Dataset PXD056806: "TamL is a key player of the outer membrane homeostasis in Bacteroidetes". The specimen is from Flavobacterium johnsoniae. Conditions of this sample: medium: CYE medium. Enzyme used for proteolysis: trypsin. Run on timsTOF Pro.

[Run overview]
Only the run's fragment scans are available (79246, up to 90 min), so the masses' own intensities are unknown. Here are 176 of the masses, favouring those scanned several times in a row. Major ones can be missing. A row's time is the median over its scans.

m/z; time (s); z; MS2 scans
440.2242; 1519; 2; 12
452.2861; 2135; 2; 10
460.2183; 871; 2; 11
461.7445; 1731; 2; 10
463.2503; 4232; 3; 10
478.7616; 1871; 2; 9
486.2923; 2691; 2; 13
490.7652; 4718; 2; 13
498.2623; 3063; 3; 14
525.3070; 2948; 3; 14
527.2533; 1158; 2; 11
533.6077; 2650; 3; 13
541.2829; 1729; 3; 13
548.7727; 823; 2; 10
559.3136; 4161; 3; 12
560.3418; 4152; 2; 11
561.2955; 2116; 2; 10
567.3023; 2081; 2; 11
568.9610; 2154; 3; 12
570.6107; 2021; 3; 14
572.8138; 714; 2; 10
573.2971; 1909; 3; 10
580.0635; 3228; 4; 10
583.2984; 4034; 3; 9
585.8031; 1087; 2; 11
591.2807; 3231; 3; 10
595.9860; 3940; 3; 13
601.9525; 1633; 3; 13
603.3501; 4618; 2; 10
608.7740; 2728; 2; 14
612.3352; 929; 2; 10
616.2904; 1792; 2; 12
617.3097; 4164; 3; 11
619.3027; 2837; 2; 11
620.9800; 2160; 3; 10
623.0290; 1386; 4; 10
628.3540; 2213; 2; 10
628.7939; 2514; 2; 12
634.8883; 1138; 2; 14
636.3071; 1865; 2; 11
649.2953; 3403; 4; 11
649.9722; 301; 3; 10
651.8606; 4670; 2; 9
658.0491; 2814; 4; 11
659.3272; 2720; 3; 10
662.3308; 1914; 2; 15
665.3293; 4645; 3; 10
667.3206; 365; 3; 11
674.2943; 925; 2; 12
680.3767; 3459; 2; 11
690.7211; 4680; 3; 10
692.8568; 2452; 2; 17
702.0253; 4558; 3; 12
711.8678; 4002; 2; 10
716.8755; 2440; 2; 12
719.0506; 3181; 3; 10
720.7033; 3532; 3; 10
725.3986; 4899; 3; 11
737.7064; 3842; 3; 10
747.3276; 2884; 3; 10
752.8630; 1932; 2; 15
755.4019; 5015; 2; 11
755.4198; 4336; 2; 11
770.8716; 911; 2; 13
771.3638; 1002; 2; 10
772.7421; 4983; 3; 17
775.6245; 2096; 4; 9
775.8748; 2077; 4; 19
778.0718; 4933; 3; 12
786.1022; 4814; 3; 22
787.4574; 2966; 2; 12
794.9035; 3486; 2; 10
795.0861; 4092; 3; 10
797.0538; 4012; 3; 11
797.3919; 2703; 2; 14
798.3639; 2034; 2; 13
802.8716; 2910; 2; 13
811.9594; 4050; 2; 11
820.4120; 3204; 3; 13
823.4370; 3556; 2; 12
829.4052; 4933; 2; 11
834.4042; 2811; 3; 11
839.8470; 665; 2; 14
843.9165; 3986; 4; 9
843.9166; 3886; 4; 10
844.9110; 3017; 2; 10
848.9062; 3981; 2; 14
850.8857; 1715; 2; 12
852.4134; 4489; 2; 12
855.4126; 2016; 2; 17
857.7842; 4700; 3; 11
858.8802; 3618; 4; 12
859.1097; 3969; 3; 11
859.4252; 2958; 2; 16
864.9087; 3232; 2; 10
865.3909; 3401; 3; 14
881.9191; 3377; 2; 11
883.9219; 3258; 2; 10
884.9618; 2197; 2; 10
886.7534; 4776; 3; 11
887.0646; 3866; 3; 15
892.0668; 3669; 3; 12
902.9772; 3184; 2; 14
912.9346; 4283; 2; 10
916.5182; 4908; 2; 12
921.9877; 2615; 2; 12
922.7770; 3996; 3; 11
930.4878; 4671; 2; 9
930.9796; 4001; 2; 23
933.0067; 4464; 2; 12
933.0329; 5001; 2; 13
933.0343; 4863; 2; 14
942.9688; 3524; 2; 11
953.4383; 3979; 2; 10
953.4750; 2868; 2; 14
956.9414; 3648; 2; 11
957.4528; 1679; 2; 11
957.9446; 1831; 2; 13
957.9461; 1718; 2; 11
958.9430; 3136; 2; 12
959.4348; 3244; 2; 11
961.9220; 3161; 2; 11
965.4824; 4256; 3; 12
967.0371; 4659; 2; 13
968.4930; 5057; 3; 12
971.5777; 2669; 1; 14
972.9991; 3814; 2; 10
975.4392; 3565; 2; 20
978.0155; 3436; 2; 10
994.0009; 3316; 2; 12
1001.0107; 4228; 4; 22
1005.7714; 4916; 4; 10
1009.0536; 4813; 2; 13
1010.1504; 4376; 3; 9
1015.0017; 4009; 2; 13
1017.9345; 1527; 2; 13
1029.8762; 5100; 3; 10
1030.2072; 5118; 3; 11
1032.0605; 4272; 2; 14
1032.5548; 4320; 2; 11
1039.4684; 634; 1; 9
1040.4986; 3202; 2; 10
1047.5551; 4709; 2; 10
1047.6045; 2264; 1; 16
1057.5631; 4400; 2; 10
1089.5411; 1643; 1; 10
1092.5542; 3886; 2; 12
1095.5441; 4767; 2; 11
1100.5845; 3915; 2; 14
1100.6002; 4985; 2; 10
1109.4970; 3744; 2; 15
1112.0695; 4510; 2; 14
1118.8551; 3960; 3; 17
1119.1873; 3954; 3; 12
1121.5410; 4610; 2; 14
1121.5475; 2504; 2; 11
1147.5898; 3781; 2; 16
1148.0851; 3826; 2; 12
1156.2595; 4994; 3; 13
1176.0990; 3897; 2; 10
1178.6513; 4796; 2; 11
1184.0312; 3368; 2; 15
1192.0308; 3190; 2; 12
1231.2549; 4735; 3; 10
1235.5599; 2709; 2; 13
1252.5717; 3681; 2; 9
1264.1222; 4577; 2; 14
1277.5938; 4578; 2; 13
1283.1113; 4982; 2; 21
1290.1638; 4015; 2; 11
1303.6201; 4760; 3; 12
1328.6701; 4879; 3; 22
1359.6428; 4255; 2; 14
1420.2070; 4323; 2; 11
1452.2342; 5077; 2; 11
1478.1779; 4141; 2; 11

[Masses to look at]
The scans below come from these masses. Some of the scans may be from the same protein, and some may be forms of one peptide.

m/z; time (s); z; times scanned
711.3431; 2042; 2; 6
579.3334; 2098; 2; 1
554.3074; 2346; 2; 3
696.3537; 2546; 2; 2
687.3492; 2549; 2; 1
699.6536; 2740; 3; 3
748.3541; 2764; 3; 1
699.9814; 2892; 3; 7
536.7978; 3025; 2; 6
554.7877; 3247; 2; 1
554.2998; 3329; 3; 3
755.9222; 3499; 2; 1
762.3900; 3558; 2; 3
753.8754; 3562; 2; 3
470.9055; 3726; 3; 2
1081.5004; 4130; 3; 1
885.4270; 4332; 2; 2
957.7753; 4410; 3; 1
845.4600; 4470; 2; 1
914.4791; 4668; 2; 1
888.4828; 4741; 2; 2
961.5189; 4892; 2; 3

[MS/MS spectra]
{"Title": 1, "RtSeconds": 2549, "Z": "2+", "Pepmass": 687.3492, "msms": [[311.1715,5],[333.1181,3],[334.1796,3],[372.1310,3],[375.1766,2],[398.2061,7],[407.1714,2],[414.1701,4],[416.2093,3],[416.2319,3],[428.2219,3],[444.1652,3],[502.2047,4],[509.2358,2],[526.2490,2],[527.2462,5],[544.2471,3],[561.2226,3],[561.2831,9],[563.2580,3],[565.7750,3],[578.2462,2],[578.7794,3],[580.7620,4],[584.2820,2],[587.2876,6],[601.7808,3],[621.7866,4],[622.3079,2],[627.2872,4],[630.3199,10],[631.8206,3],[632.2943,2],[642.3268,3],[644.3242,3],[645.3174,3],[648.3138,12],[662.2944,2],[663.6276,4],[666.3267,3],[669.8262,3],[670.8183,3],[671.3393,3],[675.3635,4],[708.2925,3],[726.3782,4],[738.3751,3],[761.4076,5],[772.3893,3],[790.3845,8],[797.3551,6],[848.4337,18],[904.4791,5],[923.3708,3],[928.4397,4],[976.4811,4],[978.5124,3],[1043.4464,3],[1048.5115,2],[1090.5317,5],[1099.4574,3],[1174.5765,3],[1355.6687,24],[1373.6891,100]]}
Interpretation: SIT[Dehydrated]NQSLSDLDAK [85%]; alternatively S[Dehydrated]ITNQSLSDLDAK [5%]
Fragment ions (first sequence): 1373.6891 (p) | 848.4337 (y(8)) | 648.3138 (y(6)) | 630.3199 (y(6)-18) | 561.2831 (y(5)) | 398.2061 (b(4)) | 587.2876 (y(11)^2+) | 761.4076 (y(7)) | 1090.5317 (y(10)) | 311.1715 (internal-IT[Dehydrated]N) | 976.4811 (y(9)) | 726.3782 (b(7)) | 928.4397 (b(9)) | 578.7794 (y(11)-17^2+) | 416.2093 (y(8)-17^2+) | 509.2358 (b(5)-17)

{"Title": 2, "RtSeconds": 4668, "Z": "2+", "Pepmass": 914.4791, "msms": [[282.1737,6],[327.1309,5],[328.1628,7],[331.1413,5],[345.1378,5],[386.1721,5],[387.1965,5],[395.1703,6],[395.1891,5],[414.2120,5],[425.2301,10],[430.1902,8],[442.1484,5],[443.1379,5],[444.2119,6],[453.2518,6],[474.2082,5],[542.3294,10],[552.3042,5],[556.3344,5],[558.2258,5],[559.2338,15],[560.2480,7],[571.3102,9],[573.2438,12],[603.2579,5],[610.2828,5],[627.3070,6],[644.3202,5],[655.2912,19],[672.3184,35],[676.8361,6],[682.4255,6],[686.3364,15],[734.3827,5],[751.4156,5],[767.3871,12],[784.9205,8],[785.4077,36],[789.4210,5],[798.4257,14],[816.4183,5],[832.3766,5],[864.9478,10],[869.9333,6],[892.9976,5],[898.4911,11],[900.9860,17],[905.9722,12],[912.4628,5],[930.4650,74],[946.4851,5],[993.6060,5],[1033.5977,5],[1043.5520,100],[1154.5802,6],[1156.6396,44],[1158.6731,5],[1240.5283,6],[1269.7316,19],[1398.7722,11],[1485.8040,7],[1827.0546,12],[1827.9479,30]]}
Interpretation: VDQSELILN[Ammonia-loss]VPDFVTR [60%]
Fragment ions: 1043.5520 (y(9)) | 930.4650 (y(8)) | 1156.6396 (y(10)) | 785.4077 (b(7)) | 672.3184 (b(6)) | 1827.9479 (p) | 1269.7316 (y(11)) | 655.2912 (b(6)-17) | 559.2338 (b(5)) | 798.4257 (y(14)-18^2+) | 767.3871 (b(7)-18) | 905.9722 (p-17^2+) | 898.4911 (b(8)) | 1398.7722 (y(12)) | 864.9478 (y(15)^2+) | 430.1902 (b(4)) | 1485.8040 (y(13)) | 912.4628 (y(8)-18) | 734.3827 (y(6)) | 816.4183 (y(7)-17)

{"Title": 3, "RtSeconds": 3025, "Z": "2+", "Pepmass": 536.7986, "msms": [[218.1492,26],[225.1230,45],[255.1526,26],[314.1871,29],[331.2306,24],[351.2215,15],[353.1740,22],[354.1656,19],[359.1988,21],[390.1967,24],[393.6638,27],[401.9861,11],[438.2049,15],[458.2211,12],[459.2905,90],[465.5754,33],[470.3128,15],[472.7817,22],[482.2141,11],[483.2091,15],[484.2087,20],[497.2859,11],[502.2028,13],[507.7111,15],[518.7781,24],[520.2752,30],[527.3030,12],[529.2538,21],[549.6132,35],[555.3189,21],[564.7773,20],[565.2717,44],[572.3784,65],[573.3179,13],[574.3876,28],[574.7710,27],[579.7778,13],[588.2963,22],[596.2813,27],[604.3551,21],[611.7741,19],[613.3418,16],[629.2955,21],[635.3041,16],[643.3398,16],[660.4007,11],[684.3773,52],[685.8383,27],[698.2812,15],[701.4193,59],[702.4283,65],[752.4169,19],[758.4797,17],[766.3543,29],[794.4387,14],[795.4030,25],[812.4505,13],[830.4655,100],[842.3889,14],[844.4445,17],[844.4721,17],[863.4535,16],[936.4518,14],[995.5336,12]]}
Interpretation: ELEEIGALAK [99%]
Fragment ions: 830.4655 (y(8)) | 459.2905 (y(5)) | 572.3784 (y(6)) | 701.4193 (y(7)) | 225.1230 (b(2)-18) | 596.2813 (b(5)-18) | 218.1492 (y(2)) | 331.2306 (y(3)) | 354.1656 (b(3)-18) | 483.2091 (b(4)-18) | 812.4505 (y(8)-18)

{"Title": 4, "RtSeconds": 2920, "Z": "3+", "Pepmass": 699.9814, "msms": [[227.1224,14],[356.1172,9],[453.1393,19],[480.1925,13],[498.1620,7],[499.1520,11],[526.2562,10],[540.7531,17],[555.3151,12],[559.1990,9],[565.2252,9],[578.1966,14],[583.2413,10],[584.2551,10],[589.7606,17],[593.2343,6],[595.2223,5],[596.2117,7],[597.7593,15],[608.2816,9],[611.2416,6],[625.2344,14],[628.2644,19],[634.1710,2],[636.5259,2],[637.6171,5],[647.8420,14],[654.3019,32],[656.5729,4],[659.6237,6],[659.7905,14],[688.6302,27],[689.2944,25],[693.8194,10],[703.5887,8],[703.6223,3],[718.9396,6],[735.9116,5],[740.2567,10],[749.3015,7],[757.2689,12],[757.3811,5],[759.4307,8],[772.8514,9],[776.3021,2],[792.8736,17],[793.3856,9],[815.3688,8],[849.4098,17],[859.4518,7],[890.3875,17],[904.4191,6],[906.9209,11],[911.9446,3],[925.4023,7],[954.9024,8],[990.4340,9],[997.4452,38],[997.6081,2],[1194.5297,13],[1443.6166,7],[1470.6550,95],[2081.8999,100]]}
Interpretation: DGNNNLYINHQFNYEN[Deamidated]K [70%]; alternatively DGNNNLYINHQFN[Deamidated]YENK [15%]
Fragment ions (first sequence): 1470.6550 (y(11)) | 654.3019 (y(10)^2+) | 628.2644 (b(6)) | 849.4098 (y(13)^2+) | 597.7593 (y(9)^2+) | 1194.5297 (y(9)) | 772.8514 (b(13)^2+) | 815.3688 (y(6)) | 498.1620 (b(5)-17) | 925.4023 (y(7)-18) | 611.2416 (b(6)-17) | 904.4191 (b(8))

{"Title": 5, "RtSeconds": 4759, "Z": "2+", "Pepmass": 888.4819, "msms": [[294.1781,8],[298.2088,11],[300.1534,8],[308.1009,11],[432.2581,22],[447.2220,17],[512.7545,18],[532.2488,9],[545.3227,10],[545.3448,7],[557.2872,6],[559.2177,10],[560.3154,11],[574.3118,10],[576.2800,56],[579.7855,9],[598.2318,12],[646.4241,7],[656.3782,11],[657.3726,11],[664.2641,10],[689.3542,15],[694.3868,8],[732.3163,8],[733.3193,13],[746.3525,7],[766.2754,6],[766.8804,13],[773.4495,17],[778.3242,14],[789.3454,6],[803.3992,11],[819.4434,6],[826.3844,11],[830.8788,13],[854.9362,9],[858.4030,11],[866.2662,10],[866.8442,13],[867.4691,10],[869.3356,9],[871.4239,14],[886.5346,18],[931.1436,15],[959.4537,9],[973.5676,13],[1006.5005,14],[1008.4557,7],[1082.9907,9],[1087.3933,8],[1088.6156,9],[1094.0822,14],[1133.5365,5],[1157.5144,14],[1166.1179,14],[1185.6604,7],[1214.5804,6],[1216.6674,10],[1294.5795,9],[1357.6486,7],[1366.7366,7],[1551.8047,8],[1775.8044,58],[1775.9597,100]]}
Interpretation: LIADFENSIEVISGIR [99%]
Fragment ions: 1775.9597 (p) | 432.2581 (y(4)) | 886.5346 (y(8)) | 773.4495 (y(7)) | 689.3542 (b(6)) | 766.8804 (y(14)-17^2+) | 973.5676 (y(9)) | 298.2088 (b(3)) | 560.3154 (b(5)) | 803.3992 (b(7)) | 1216.6674 (y(11)) | 545.3448 (y(5)) | 1214.5804 (b(11)-17)

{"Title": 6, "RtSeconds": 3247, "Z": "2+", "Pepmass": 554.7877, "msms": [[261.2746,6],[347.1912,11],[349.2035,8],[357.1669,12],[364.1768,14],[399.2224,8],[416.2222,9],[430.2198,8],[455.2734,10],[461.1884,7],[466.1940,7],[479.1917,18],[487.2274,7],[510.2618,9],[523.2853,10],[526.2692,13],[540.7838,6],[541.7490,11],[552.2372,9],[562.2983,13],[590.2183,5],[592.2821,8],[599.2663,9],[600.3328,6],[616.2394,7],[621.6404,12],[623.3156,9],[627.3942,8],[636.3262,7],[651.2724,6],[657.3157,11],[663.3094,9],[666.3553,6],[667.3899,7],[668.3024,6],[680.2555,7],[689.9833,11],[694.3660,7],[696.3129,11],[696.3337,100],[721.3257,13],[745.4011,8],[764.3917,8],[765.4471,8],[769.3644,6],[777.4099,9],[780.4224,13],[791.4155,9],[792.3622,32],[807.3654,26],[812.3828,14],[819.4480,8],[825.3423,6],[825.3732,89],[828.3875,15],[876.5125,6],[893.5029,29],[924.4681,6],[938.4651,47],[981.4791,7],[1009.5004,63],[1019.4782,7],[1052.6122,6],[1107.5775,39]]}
Interpretation: VAIEWYEAK [99%]
Fragment ions: 696.3337 (y(5)) | 825.3732 (y(6)) | 1009.5004 (y(8)) | 938.4651 (y(7)) | 807.3654 (y(6)-18) | 479.1917 (internal-EWY) | 347.1912 (y(3)) | 510.2618 (y(4))

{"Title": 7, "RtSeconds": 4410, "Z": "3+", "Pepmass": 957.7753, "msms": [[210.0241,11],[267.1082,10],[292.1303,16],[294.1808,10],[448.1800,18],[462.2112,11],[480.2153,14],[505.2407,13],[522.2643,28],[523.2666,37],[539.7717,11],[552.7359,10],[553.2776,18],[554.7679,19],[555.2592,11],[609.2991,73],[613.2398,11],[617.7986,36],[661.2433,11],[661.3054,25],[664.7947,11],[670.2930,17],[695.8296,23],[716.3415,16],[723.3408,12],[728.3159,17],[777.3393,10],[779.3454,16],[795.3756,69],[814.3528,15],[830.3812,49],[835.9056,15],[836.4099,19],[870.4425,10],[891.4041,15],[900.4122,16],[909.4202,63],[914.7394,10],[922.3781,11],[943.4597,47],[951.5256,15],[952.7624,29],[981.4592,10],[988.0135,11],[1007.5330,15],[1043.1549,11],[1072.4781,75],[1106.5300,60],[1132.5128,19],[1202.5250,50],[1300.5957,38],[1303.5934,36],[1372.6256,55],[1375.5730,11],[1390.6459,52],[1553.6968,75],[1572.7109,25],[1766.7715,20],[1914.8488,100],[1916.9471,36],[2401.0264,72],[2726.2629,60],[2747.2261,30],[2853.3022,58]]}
Interpretation: LPNNNYNLYQSSYVEYNWSNNFK [98%]
Fragment ions: 1072.4781 (y(8)) | 1553.6968 (b(13)-18) | 609.2991 (y(5)) | 795.3756 (y(6)) | 909.4202 (y(7)) | 1106.5300 (b(9)) | 1390.6459 (b(12)-18) | 830.3812 (b(7)) | 943.4597 (b(8)) | 1300.5957 (y(10)) | 1303.5934 (b(11)-18) | 522.2643 (y(4)) | 553.2776 (b(5)) | 292.1303 (internal-YQ) | 716.3415 (b(6)) | 891.4041 (y(7)-18) | 505.2407 (y(4)-17) | 723.3408 (y(11)-18^2+) | 294.1808 (y(2))

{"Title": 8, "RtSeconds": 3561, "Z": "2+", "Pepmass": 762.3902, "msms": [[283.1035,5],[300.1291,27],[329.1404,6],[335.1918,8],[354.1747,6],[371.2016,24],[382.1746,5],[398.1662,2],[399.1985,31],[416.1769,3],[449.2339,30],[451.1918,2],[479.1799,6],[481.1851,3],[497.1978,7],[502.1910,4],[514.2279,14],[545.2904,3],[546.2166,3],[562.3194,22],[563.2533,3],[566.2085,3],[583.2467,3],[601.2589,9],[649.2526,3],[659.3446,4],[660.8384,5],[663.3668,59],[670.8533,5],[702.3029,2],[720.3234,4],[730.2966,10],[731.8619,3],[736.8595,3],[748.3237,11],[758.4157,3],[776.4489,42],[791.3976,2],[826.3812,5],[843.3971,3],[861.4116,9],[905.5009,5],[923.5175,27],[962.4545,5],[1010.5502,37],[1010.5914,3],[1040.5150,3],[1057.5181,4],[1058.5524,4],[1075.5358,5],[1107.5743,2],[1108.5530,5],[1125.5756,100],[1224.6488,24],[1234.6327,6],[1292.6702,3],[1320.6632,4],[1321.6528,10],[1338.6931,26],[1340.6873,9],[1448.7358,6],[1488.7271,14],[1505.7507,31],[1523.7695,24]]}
Interpretation: GQNVDSFITLNTSK [99%]
Fragment ions: 1125.5756 (y(10)) | 663.3668 (y(6)) | 776.4489 (y(7)) | 1010.5502 (y(9)) | 399.1985 (b(4)) | 449.2339 (y(4)) | 923.5175 (y(8)) | 300.1291 (b(3)) | 1338.6931 (y(12)) | 1523.7695 (p) | 1224.6488 (y(11)) | 371.2016 (a(4)) | 562.3194 (y(5)) | 514.2279 (b(5)) | 748.3237 (b(7)) | 1321.6528 (y(12)-17) | 601.2589 (b(6)) | 861.4116 (b(8)) | 335.1918 (y(3)) | 497.1978 (b(5)-17) | 1448.7358 (y(13)-18) | 283.1035 (b(3)-17) | 382.1746 (b(4)-17) | 1075.5358 (b(10)) | 905.5009 (y(8)-18) | 660.8384 (y(12)-18^2+) | 1108.5530 (y(10)-17) | 962.4545 (b(9)) | 1320.6632 (y(12)-18) | 1057.5181 (b(10)-18) | 416.1769 (internal-NVDS) | 583.2467 (b(6)-18) | 545.2904 (y(5)-17) | 843.3971 (b(8)-18) | 1107.5743 (y(10)-18)

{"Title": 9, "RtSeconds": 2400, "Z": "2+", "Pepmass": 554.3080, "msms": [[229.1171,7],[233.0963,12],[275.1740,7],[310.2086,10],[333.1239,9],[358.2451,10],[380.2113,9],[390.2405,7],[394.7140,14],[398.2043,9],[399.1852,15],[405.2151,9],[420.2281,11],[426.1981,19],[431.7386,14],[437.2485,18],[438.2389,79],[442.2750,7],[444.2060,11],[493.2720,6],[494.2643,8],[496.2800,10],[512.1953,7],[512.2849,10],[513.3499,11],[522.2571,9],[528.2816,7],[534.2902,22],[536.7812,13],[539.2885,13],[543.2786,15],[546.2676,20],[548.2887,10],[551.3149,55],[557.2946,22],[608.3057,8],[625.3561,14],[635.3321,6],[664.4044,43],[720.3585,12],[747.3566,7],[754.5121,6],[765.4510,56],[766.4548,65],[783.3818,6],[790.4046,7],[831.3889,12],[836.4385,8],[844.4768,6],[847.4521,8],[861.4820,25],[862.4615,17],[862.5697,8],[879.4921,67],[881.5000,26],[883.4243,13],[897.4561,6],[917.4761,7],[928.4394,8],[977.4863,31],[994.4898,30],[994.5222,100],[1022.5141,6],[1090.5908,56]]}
Interpretation: LDNTLLYQK [99%]
Fragment ions: 994.5222 (y(8)) | 438.2389 (y(3)) | 879.4921 (y(7)) | 765.4510 (y(6)) | 551.3149 (y(4)) | 664.4044 (y(5)) | 977.4863 (y(8)-17) | 861.4820 (y(7)-18) | 557.2946 (b(5)) | 534.2902 (y(4)-17) | 426.1981 (b(4)-18) | 862.4615 (y(7)-17) | 431.7386 (y(7)-17^2+) | 539.2885 (b(5)-18) | 444.2060 (b(4)) | 420.2281 (y(3)-18) | 405.2151 (internal-LYQ) | 229.1171 (b(2)) | 390.2405 (internal-LLY) | 275.1740 (y(2))

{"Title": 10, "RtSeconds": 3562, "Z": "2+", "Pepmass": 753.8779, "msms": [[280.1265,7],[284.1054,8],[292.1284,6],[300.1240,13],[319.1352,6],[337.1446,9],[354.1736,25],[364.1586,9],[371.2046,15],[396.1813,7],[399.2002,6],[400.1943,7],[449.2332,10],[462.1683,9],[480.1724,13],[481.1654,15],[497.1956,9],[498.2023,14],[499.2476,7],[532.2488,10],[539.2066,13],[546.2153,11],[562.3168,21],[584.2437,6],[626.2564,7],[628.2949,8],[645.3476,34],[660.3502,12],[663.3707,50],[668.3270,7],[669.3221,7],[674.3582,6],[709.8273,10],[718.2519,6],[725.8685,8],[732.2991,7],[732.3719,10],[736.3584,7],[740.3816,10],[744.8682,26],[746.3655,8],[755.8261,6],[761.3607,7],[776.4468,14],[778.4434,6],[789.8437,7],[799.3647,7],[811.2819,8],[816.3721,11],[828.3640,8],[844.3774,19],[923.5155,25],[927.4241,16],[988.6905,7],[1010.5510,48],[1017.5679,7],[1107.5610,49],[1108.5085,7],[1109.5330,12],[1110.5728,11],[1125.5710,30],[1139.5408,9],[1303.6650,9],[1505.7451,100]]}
Interpretation: GQN[Ammonia-loss]VDSFITLNTSK [45%]; alternatively GQ[Ammonia-loss]NVDSFITLNTSK [25%]
Fragment ions (first sequence): 663.3707 (y(6)) | 1107.5610 (y(10)-18) | 1010.5510 (y(9)) | 645.3476 (y(6)-18) | 1125.5710 (y(10)) | 744.8682 (p-18^2+) | 923.5155 (y(8)) | 562.3168 (y(5)) | 844.3774 (b(8)) | 927.4241 (b(9)-18) | 776.4468 (y(7)) | 480.1724 (b(5)-17) | 449.2332 (y(4)) | 364.1586 (b(4)-18) | 497.1956 (b(5))

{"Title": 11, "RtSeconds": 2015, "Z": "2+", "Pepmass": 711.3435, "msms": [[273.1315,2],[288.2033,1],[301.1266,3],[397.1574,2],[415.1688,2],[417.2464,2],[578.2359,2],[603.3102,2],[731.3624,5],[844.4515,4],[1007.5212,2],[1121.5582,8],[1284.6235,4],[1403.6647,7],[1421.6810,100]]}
Interpretation: HYNYIQADEIR [99%]
Fragment ions: 1421.6810 (p) | 1121.5582 (y(9)) | 731.3624 (y(6)) | 1284.6235 (y(10)) | 844.4515 (y(7)) | 301.1266 (b(2)) | 273.1315 (a(2)) | 603.3102 (y(5)) | 415.1688 (b(3)) | 417.2464 (y(3)) | 578.2359 (b(4)) | 1007.5212 (y(8)) | 397.1574 (b(3)-18) | 288.2033 (y(2))

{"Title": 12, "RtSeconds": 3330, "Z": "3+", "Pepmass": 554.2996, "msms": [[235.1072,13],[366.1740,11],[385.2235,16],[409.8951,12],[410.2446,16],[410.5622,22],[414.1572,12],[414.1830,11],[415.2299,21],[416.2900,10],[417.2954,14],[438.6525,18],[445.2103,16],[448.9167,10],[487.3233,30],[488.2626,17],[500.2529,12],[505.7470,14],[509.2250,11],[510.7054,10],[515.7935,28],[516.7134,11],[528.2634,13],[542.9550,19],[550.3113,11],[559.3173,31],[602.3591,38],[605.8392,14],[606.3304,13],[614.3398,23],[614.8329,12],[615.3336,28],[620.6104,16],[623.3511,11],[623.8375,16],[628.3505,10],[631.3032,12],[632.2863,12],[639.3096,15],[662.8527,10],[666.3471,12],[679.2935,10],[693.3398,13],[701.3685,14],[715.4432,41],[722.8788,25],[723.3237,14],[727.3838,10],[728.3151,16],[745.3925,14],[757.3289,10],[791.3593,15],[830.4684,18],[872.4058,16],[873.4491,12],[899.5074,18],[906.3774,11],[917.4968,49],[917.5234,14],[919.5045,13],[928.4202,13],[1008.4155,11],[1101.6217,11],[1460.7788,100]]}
Interpretation: SITNQSLSDLDAKLR [99%]
Fragment ions: 1460.7788 (y(13)) | 917.4968 (y(8)) | 715.4432 (y(6)) | 602.3591 (y(5)) | 559.3173 (y(10)^2+) | 515.7935 (y(9)^2+) | 614.3398 (y(11)-18^2+) | 899.5074 (y(8)-18) | 830.4684 (y(7)) | 928.4202 (b(9)-18) | 631.3032 (b(6)) | 614.8329 (y(11)-17^2+) | 550.3113 (y(10)-18^2+) | 623.3511 (y(11)^2+) | 416.2900 (y(3))

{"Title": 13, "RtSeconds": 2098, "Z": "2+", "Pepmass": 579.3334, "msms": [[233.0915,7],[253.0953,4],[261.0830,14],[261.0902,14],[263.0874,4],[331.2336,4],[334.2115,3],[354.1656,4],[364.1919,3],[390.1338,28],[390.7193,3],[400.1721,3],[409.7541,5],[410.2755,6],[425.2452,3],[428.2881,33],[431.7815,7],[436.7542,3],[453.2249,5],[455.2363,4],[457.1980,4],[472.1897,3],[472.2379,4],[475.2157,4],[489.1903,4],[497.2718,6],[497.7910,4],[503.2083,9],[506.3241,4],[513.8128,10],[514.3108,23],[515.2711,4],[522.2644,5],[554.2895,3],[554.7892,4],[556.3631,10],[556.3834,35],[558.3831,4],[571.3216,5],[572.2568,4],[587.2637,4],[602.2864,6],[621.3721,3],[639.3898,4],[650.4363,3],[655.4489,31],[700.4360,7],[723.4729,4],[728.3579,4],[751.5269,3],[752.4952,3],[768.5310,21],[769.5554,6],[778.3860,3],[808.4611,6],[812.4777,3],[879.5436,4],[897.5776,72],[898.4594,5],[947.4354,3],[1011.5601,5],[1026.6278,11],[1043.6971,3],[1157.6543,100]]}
Interpretation: MEELVKPAIK [99%]
Fragment ions: 1157.6543 (p) | 897.5776 (y(8)) | 556.3834 (y(5)) | 428.2881 (y(4)) | 655.4489 (y(6)) | 390.1338 (b(3)) | 768.5310 (y(7)) | 261.0902 (b(2)) | 1026.6278 (y(9)) | 513.8128 (y(9)^2+) | 503.2083 (b(4)) | 233.0915 (a(2)) | 497.2718 (b(9)-18^2+) | 602.2864 (b(5)) | 410.2755 (y(4)-18) | 1011.5601 (b(9)) | 898.4594 (b(8)) | 331.2336 (y(3))

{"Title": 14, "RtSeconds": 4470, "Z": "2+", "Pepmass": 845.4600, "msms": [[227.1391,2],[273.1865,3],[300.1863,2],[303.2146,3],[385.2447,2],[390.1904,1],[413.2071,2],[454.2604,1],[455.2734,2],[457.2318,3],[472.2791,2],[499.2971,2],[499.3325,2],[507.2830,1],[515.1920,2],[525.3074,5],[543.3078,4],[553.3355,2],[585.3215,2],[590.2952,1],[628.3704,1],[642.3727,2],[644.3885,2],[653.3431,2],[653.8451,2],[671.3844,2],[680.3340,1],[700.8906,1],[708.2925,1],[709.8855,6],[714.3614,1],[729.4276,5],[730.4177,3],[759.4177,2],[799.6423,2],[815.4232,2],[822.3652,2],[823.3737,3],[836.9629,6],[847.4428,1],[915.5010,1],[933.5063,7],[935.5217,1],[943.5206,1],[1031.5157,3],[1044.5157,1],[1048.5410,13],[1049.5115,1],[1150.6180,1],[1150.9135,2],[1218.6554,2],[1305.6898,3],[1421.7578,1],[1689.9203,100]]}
Interpretation: ATVLSAVDGFTEPVKR [99%]
Fragment ions: 1689.9203 (p) | 1048.5410 (y(9)) | 933.5063 (y(8)) | 836.9629 (p-17^2+) | 709.8855 (y(13)^2+) | 525.3074 (b(6)-18) | 729.4276 (y(6)) | 543.3078 (b(6)) | 1031.5157 (y(9)-17) | 303.2146 (y(2)) | 1305.6898 (y(12)) | 653.3431 (y(12)^2+) | 653.8451 (y(12)^2+ 13C) | 642.3727 (b(7)) | 759.4177 (y(14)^2+) | 472.2791 (b(5)) | 499.3325 (y(4)) | 1218.6554 (y(11)) | 385.2447 (b(4)) | 700.8906 (y(13)-18^2+) | 454.2604 (b(5)-18) | 628.3704 (y(5)) | 1044.5157 (b(11)-18) | 915.5010 (y(8)-18)

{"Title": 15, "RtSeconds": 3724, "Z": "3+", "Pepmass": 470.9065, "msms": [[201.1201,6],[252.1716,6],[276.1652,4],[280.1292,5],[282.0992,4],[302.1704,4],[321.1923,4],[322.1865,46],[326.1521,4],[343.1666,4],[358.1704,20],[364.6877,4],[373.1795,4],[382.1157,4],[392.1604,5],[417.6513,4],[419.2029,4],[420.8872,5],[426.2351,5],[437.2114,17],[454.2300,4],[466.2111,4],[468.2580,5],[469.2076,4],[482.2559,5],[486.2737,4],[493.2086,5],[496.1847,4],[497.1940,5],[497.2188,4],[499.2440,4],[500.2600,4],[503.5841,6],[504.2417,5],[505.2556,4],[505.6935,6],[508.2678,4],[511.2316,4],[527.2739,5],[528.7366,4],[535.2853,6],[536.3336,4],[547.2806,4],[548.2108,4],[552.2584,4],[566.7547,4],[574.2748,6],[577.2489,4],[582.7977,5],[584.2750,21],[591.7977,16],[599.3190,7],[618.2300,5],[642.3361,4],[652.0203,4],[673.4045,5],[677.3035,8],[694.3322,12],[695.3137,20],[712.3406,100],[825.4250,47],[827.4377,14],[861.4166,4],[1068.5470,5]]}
Interpretation: DLNDKIQFDFR [99%]
Fragment ions: 712.3406 (y(5)) | 825.4250 (y(6)) | 322.1865 (y(2)) | 584.2750 (y(4)) | 358.1704 (internal-NDK) | 695.3137 (y(5)-17) | 437.2114 (y(3)) | 591.7977 (y(9)^2+) | 694.3322 (y(5)-18) | 201.1201 (a(2)) | 468.2580 (y(7)-18^2+) | 504.2417 (internal-IQFD) | 582.7977 (y(9)-18^2+) | 1068.5470 (y(8)) | 419.2029 (y(3)-18)

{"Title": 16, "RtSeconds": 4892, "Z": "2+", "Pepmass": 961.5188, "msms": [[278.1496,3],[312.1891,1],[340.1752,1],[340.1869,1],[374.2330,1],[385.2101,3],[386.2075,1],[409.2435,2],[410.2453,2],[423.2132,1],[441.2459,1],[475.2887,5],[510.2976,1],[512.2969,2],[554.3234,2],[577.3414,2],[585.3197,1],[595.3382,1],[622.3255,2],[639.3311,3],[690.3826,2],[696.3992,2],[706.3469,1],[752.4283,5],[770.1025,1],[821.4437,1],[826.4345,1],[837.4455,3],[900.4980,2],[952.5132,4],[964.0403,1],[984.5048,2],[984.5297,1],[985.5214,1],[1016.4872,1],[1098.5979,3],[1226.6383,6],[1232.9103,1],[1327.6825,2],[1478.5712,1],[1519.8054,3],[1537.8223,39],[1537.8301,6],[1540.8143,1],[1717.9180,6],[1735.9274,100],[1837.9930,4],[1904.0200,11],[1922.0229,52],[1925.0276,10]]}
Interpretation: SVPTPLTELFFNTTINK [99%]
Fragment ions: 1735.9274 (y(15)) | 1922.0229 (p) | 1537.8223 (y(13)) | 1226.6383 (y(10)) | 1717.9180 (y(15)-18) | 475.2887 (y(4)) | 952.5132 (p-18^2+) | 385.2101 (b(4)) | 639.3311 (internal-PTPLTE) | 1519.8054 (y(13)-18) | 837.4455 (y(7)) | 409.2435 (internal-PTPL) | 1327.6825 (y(11)) | 690.3826 (y(6)) | 984.5048 (y(8)) | 696.3992 (b(7)) | 577.3414 (b(6)-18) | 595.3382 (b(6)) | 374.2330 (y(3)) | 312.1891 (internal-TPL)

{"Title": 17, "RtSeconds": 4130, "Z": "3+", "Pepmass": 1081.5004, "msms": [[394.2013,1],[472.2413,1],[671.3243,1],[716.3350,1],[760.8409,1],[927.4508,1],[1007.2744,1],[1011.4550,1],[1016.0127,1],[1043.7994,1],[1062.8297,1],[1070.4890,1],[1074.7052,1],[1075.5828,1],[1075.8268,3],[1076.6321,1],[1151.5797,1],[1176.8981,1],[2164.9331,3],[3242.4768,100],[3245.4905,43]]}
Interpretation: LPNNNYNLYQSSYVEYNWSNNFKNEK [60%]
Fragment ions: 3242.4768 (p) | 1075.8268 (p-17^3+) | 716.3350 (b(6)) | 1043.7994 (y(25)^3+) | 1011.4550 (y(24)^3+)

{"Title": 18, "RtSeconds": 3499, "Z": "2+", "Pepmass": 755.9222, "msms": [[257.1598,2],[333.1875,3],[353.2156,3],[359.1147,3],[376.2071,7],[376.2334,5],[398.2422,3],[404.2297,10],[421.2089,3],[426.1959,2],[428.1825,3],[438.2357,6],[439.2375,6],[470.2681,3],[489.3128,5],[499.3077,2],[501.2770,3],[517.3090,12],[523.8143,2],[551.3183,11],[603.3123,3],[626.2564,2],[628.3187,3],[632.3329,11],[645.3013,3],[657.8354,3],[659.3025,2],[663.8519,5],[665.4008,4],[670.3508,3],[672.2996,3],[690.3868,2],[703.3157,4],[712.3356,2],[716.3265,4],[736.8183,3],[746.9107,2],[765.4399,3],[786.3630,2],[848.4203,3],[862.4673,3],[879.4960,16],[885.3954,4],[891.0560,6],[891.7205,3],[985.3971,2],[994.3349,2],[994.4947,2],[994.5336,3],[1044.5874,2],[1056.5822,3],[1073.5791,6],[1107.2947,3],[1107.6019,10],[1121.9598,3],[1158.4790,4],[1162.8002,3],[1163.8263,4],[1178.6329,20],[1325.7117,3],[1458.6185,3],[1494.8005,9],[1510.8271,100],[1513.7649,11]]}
Relative to scan 9, this peptide measures about 403.23 Da heavier. Recurring here: scan 9's y(3), y(4), y(6), y(7) and y(8). Moved by the same mass: that scan's b(2) to 632.3329 (b(6) here).
Interpretation: GKFALDNTLLYQK [90%]
Fragment ions: 1510.8271 (p) | 1178.6329 (y(10)) | 879.4960 (y(7)) | 517.3090 (b(5)) | 632.3329 (b(6)) | 551.3183 (y(4)) | 404.2297 (b(4)) | 1107.6019 (y(9)) | 438.2357 (y(3)) | 1073.5791 (b(10)) | 376.2334 (a(4)) | 1325.7117 (y(11)) | 333.1875 (b(3)) | 994.5336 (y(8)) | 421.2089 (y(3)-17) | 765.4399 (y(6)) | 1056.5822 (b(10)-17) | 862.4673 (y(7)-17) | 257.1598 (y(2)-18) | 746.9107 (p-18^2+) | 499.3077 (b(5)-18)

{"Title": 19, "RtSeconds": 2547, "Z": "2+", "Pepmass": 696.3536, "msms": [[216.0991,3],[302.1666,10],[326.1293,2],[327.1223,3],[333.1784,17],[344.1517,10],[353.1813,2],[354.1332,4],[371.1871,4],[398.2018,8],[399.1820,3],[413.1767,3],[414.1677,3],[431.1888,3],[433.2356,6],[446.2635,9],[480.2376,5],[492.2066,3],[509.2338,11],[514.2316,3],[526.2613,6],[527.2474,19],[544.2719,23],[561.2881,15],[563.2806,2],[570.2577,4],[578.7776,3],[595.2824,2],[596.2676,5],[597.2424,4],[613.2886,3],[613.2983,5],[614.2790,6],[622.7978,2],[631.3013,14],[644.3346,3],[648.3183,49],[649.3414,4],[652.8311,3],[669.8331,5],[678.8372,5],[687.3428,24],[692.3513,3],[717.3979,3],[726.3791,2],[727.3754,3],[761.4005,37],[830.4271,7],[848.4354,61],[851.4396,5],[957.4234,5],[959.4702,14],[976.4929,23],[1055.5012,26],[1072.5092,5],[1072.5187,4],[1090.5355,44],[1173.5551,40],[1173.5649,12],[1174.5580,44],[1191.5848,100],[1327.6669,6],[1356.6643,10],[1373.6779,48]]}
Relative to scan 1, this peptide measures about 18.01 Da heavier. Recurring here: that scan's y(5), y(6), y(7), y(8), y(9) and y(10).
Interpretation: SITNQSLSDLDAK [99%]
Fragment ions: 1191.5848 (y(11)) | 848.4354 (y(8)) | 648.3183 (y(6)) | 1174.5580 (b(11)) | 1090.5355 (y(10)) | 761.4005 (y(7)) | 687.3428 (p-18^2+) | 544.2719 (b(5)) | 976.4929 (y(9)) | 527.2474 (b(5)-17) | 333.1784 (y(3)) | 561.2881 (y(5)) | 959.4702 (y(9)-17) | 631.3013 (b(6)) | 1173.5649 (y(11)-18) | 302.1666 (b(3)) | 446.2635 (y(4)) | 398.2018 (b(4)-18) | 830.4271 (y(8)-18) | 526.2613 (b(5)-18) | 614.2790 (b(6)-17) | 613.2983 (b(6)-18) | 480.2376 (y(9)-17^2+) | 1072.5187 (y(10)-18) | 431.1888 (internal-TNQS) | 216.0991 (internal-TN) | 399.1820 (b(4)-17) | 652.8311 (y(12)^2+) | 726.3791 (b(7)-18)

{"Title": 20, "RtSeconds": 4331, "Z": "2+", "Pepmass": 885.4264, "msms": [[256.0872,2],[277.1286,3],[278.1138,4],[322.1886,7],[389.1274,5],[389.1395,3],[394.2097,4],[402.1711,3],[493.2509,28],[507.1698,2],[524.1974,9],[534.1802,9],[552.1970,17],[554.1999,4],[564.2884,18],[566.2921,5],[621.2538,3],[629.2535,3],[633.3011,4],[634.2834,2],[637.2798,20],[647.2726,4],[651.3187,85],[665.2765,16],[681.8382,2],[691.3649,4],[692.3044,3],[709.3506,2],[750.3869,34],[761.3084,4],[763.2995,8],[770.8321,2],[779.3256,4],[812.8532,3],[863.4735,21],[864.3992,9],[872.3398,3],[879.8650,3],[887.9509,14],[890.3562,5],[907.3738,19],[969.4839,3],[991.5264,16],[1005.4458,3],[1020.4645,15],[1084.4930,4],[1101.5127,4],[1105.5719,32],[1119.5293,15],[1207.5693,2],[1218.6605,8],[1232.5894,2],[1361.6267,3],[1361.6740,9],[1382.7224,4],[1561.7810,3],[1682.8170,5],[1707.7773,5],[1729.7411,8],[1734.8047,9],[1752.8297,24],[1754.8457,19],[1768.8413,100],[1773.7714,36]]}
Interpretation: SEGDYINQLVSAGNFR [99%]
Fragment ions: 651.3187 (y(6)) | 750.3869 (y(7)) | 1105.5719 (y(10)) | 493.2509 (y(4)) | 863.4735 (y(8)) | 637.2798 (a(6)) | 907.3738 (b(8)) | 564.2884 (y(5)) | 552.1970 (b(5)) | 991.5264 (y(9)) | 665.2765 (b(6)) | 1020.4645 (b(9)) | 1119.5293 (b(10)) | 534.1802 (b(5)-18) | 524.1974 (a(5)) | 1218.6605 (y(11)) | 322.1886 (y(2)) | 1682.8170 (y(15)) | 389.1274 (b(4)) | 890.3562 (b(8)-17) | 1101.5127 (b(10)-18) | 633.3011 (y(6)-18) | 779.3256 (b(7)) | 647.2726 (b(6)-18) | 761.3084 (b(7)-18) | 691.3649 (y(12)^2+) | 634.2834 (y(6)-17)

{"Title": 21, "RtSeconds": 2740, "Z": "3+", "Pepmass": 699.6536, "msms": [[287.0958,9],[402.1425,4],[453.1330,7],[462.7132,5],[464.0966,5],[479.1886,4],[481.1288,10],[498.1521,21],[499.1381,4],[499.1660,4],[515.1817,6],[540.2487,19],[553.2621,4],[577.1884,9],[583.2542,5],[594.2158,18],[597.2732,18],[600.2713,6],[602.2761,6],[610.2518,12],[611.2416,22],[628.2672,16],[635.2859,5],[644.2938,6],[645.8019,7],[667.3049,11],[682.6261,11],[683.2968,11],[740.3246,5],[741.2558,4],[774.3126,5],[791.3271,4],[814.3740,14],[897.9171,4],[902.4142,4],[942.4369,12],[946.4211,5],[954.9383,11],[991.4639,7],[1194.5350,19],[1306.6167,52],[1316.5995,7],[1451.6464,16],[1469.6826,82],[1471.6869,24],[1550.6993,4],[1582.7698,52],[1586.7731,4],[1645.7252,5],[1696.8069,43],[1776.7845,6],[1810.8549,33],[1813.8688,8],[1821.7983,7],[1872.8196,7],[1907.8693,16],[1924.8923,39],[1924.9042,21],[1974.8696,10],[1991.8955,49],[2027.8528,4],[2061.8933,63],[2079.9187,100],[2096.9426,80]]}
Interpretation: DGNNNLYINHQFNYENK [99%]
Fragment ions: 1469.6826 (y(11)) | 2096.9426 (p) | 1306.6167 (y(10)) | 1582.7698 (y(12)) | 1696.8069 (y(13)) | 1924.8923 (y(15)) | 1810.8549 (y(14)) | 611.2416 (b(6)-17) | 498.1521 (b(5)-17) | 540.2487 (y(8)^2+) | 597.2732 (y(9)^2+) | 628.2672 (b(6)) | 1907.8693 (y(15)-17) | 814.3740 (y(6)) | 610.2518 (b(6)-18) | 942.4369 (y(7)) | 667.3049 (y(5)) | 287.0958 (b(3)) | 991.4639 (y(16)^2+) | 515.1817 (b(5)) | 600.2713 (a(6)) | 774.3126 (b(7)-17) | 462.7132 (y(7)-18^2+) | 791.3271 (b(7)) | 553.2621 (y(4))

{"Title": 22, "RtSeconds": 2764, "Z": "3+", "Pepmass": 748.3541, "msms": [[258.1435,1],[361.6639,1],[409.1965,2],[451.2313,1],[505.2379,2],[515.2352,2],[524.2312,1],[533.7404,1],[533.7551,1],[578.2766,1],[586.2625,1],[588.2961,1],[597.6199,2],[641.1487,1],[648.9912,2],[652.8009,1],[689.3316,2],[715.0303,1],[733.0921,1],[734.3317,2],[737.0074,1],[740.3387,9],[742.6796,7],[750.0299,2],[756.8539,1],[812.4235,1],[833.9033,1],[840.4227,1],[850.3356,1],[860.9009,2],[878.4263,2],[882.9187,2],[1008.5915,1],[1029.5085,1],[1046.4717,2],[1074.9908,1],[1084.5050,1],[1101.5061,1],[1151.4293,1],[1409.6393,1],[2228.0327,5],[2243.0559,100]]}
Interpretation: RFGESYVTSGINDQTHFER [90%]
Fragment ions: 2243.0559 (p) | 740.3387 (b(6)) | 742.6796 (p-17^3+) | 1046.4717 (y(8)) | 505.2379 (b(9)-18^2+) | 409.1965 (y(6)^2+) | 689.3316 (y(5)) | 1084.5050 (b(10)) | 361.6639 (b(6)-18^2+) | 833.9033 (y(14)^2+) | 451.2313 (y(3)) | 588.2961 (y(4)) | 533.7551 (b(10)-18^2+) | 1409.6393 (b(13)-17)

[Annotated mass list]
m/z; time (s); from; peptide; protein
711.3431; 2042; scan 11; HYNYIQADEIR; Porin (A5FIK3)
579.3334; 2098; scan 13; MEELVKPAIK; valS
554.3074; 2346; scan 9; LDNTLLYQK; Porin (A5FIK3)
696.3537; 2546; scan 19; SITNQSLSDLDAK; Porin (A5FIK3)
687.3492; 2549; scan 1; SIT[Dehydrated]NQSLSDLDAK (site uncertain); Porin (A5FIK3)
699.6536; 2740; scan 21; DGNNNLYINHQFNYENK; Porin (A5FIK3)
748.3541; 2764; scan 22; RFGESYVTSGINDQTHFER; Porin (A5FIK3)
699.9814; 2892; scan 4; DGNNNLYINHQFNYEN[Deamidated]K (site uncertain); Porin (A5FIK3)
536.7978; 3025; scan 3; ELEEIGALAK; valS
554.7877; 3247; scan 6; VAIEWYEAK; valS
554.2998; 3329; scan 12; SITNQSLSDLDAKLR; Porin (A5FIK3)
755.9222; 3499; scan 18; GKFALDNTLLYQK; Porin (A5FIK3)
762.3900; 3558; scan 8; GQNVDSFITLNTSK; Porin (A5FIK3)
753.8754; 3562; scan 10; GQN[Ammonia-loss]VDSFITLNTSK (only a guess); Porin (A5FIK3), if the peptide is right
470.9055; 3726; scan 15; DLNDKIQFDFR; Porin (A5FIK3)
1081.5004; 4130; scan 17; LPNNNYNLYQSSYVEYNWSNNFKNEK (uncertain); Porin (A5FIK3), if the peptide is right
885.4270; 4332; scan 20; SEGDYINQLVSAGNFR; Porin (A5FIK3)
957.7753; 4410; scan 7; LPNNNYNLYQSSYVEYNWSNNFK; Porin (A5FIK3)
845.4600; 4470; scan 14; ATVLSAVDGFTEPVKR; Porin (A5FIK3)
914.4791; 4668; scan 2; VDQSELILN[Ammonia-loss]VPDFVTR (uncertain); Porin (A5FIK3), if the peptide is right
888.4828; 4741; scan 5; LIADFENSIEVISGIR; valS
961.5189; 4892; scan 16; SVPTPLTELFFNTTINK; Porin (A5FIK3)

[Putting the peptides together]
- Scans 1, 4, 7, 8, 9, 11, 12, 14, 15, 16, 18, 19, 20, 21 and 22: 13 peptides of Porin (Fjoh_1926, A5FIK3). These scans cover residues 120-130, 133-163, 176-191, 269-285, 292-325, 398-412, 414-424, 431-453 and 523-535 of its 657 residues. Scans 2, 10 and 17 may belong here too.
- Scans 3, 5, 6 and 13: 4 peptides of Valine--tRNA ligase (valS, A5FHM0). These scans cover residues 323-332, 362-371, 613-621 and 727-742 of its 877 residues.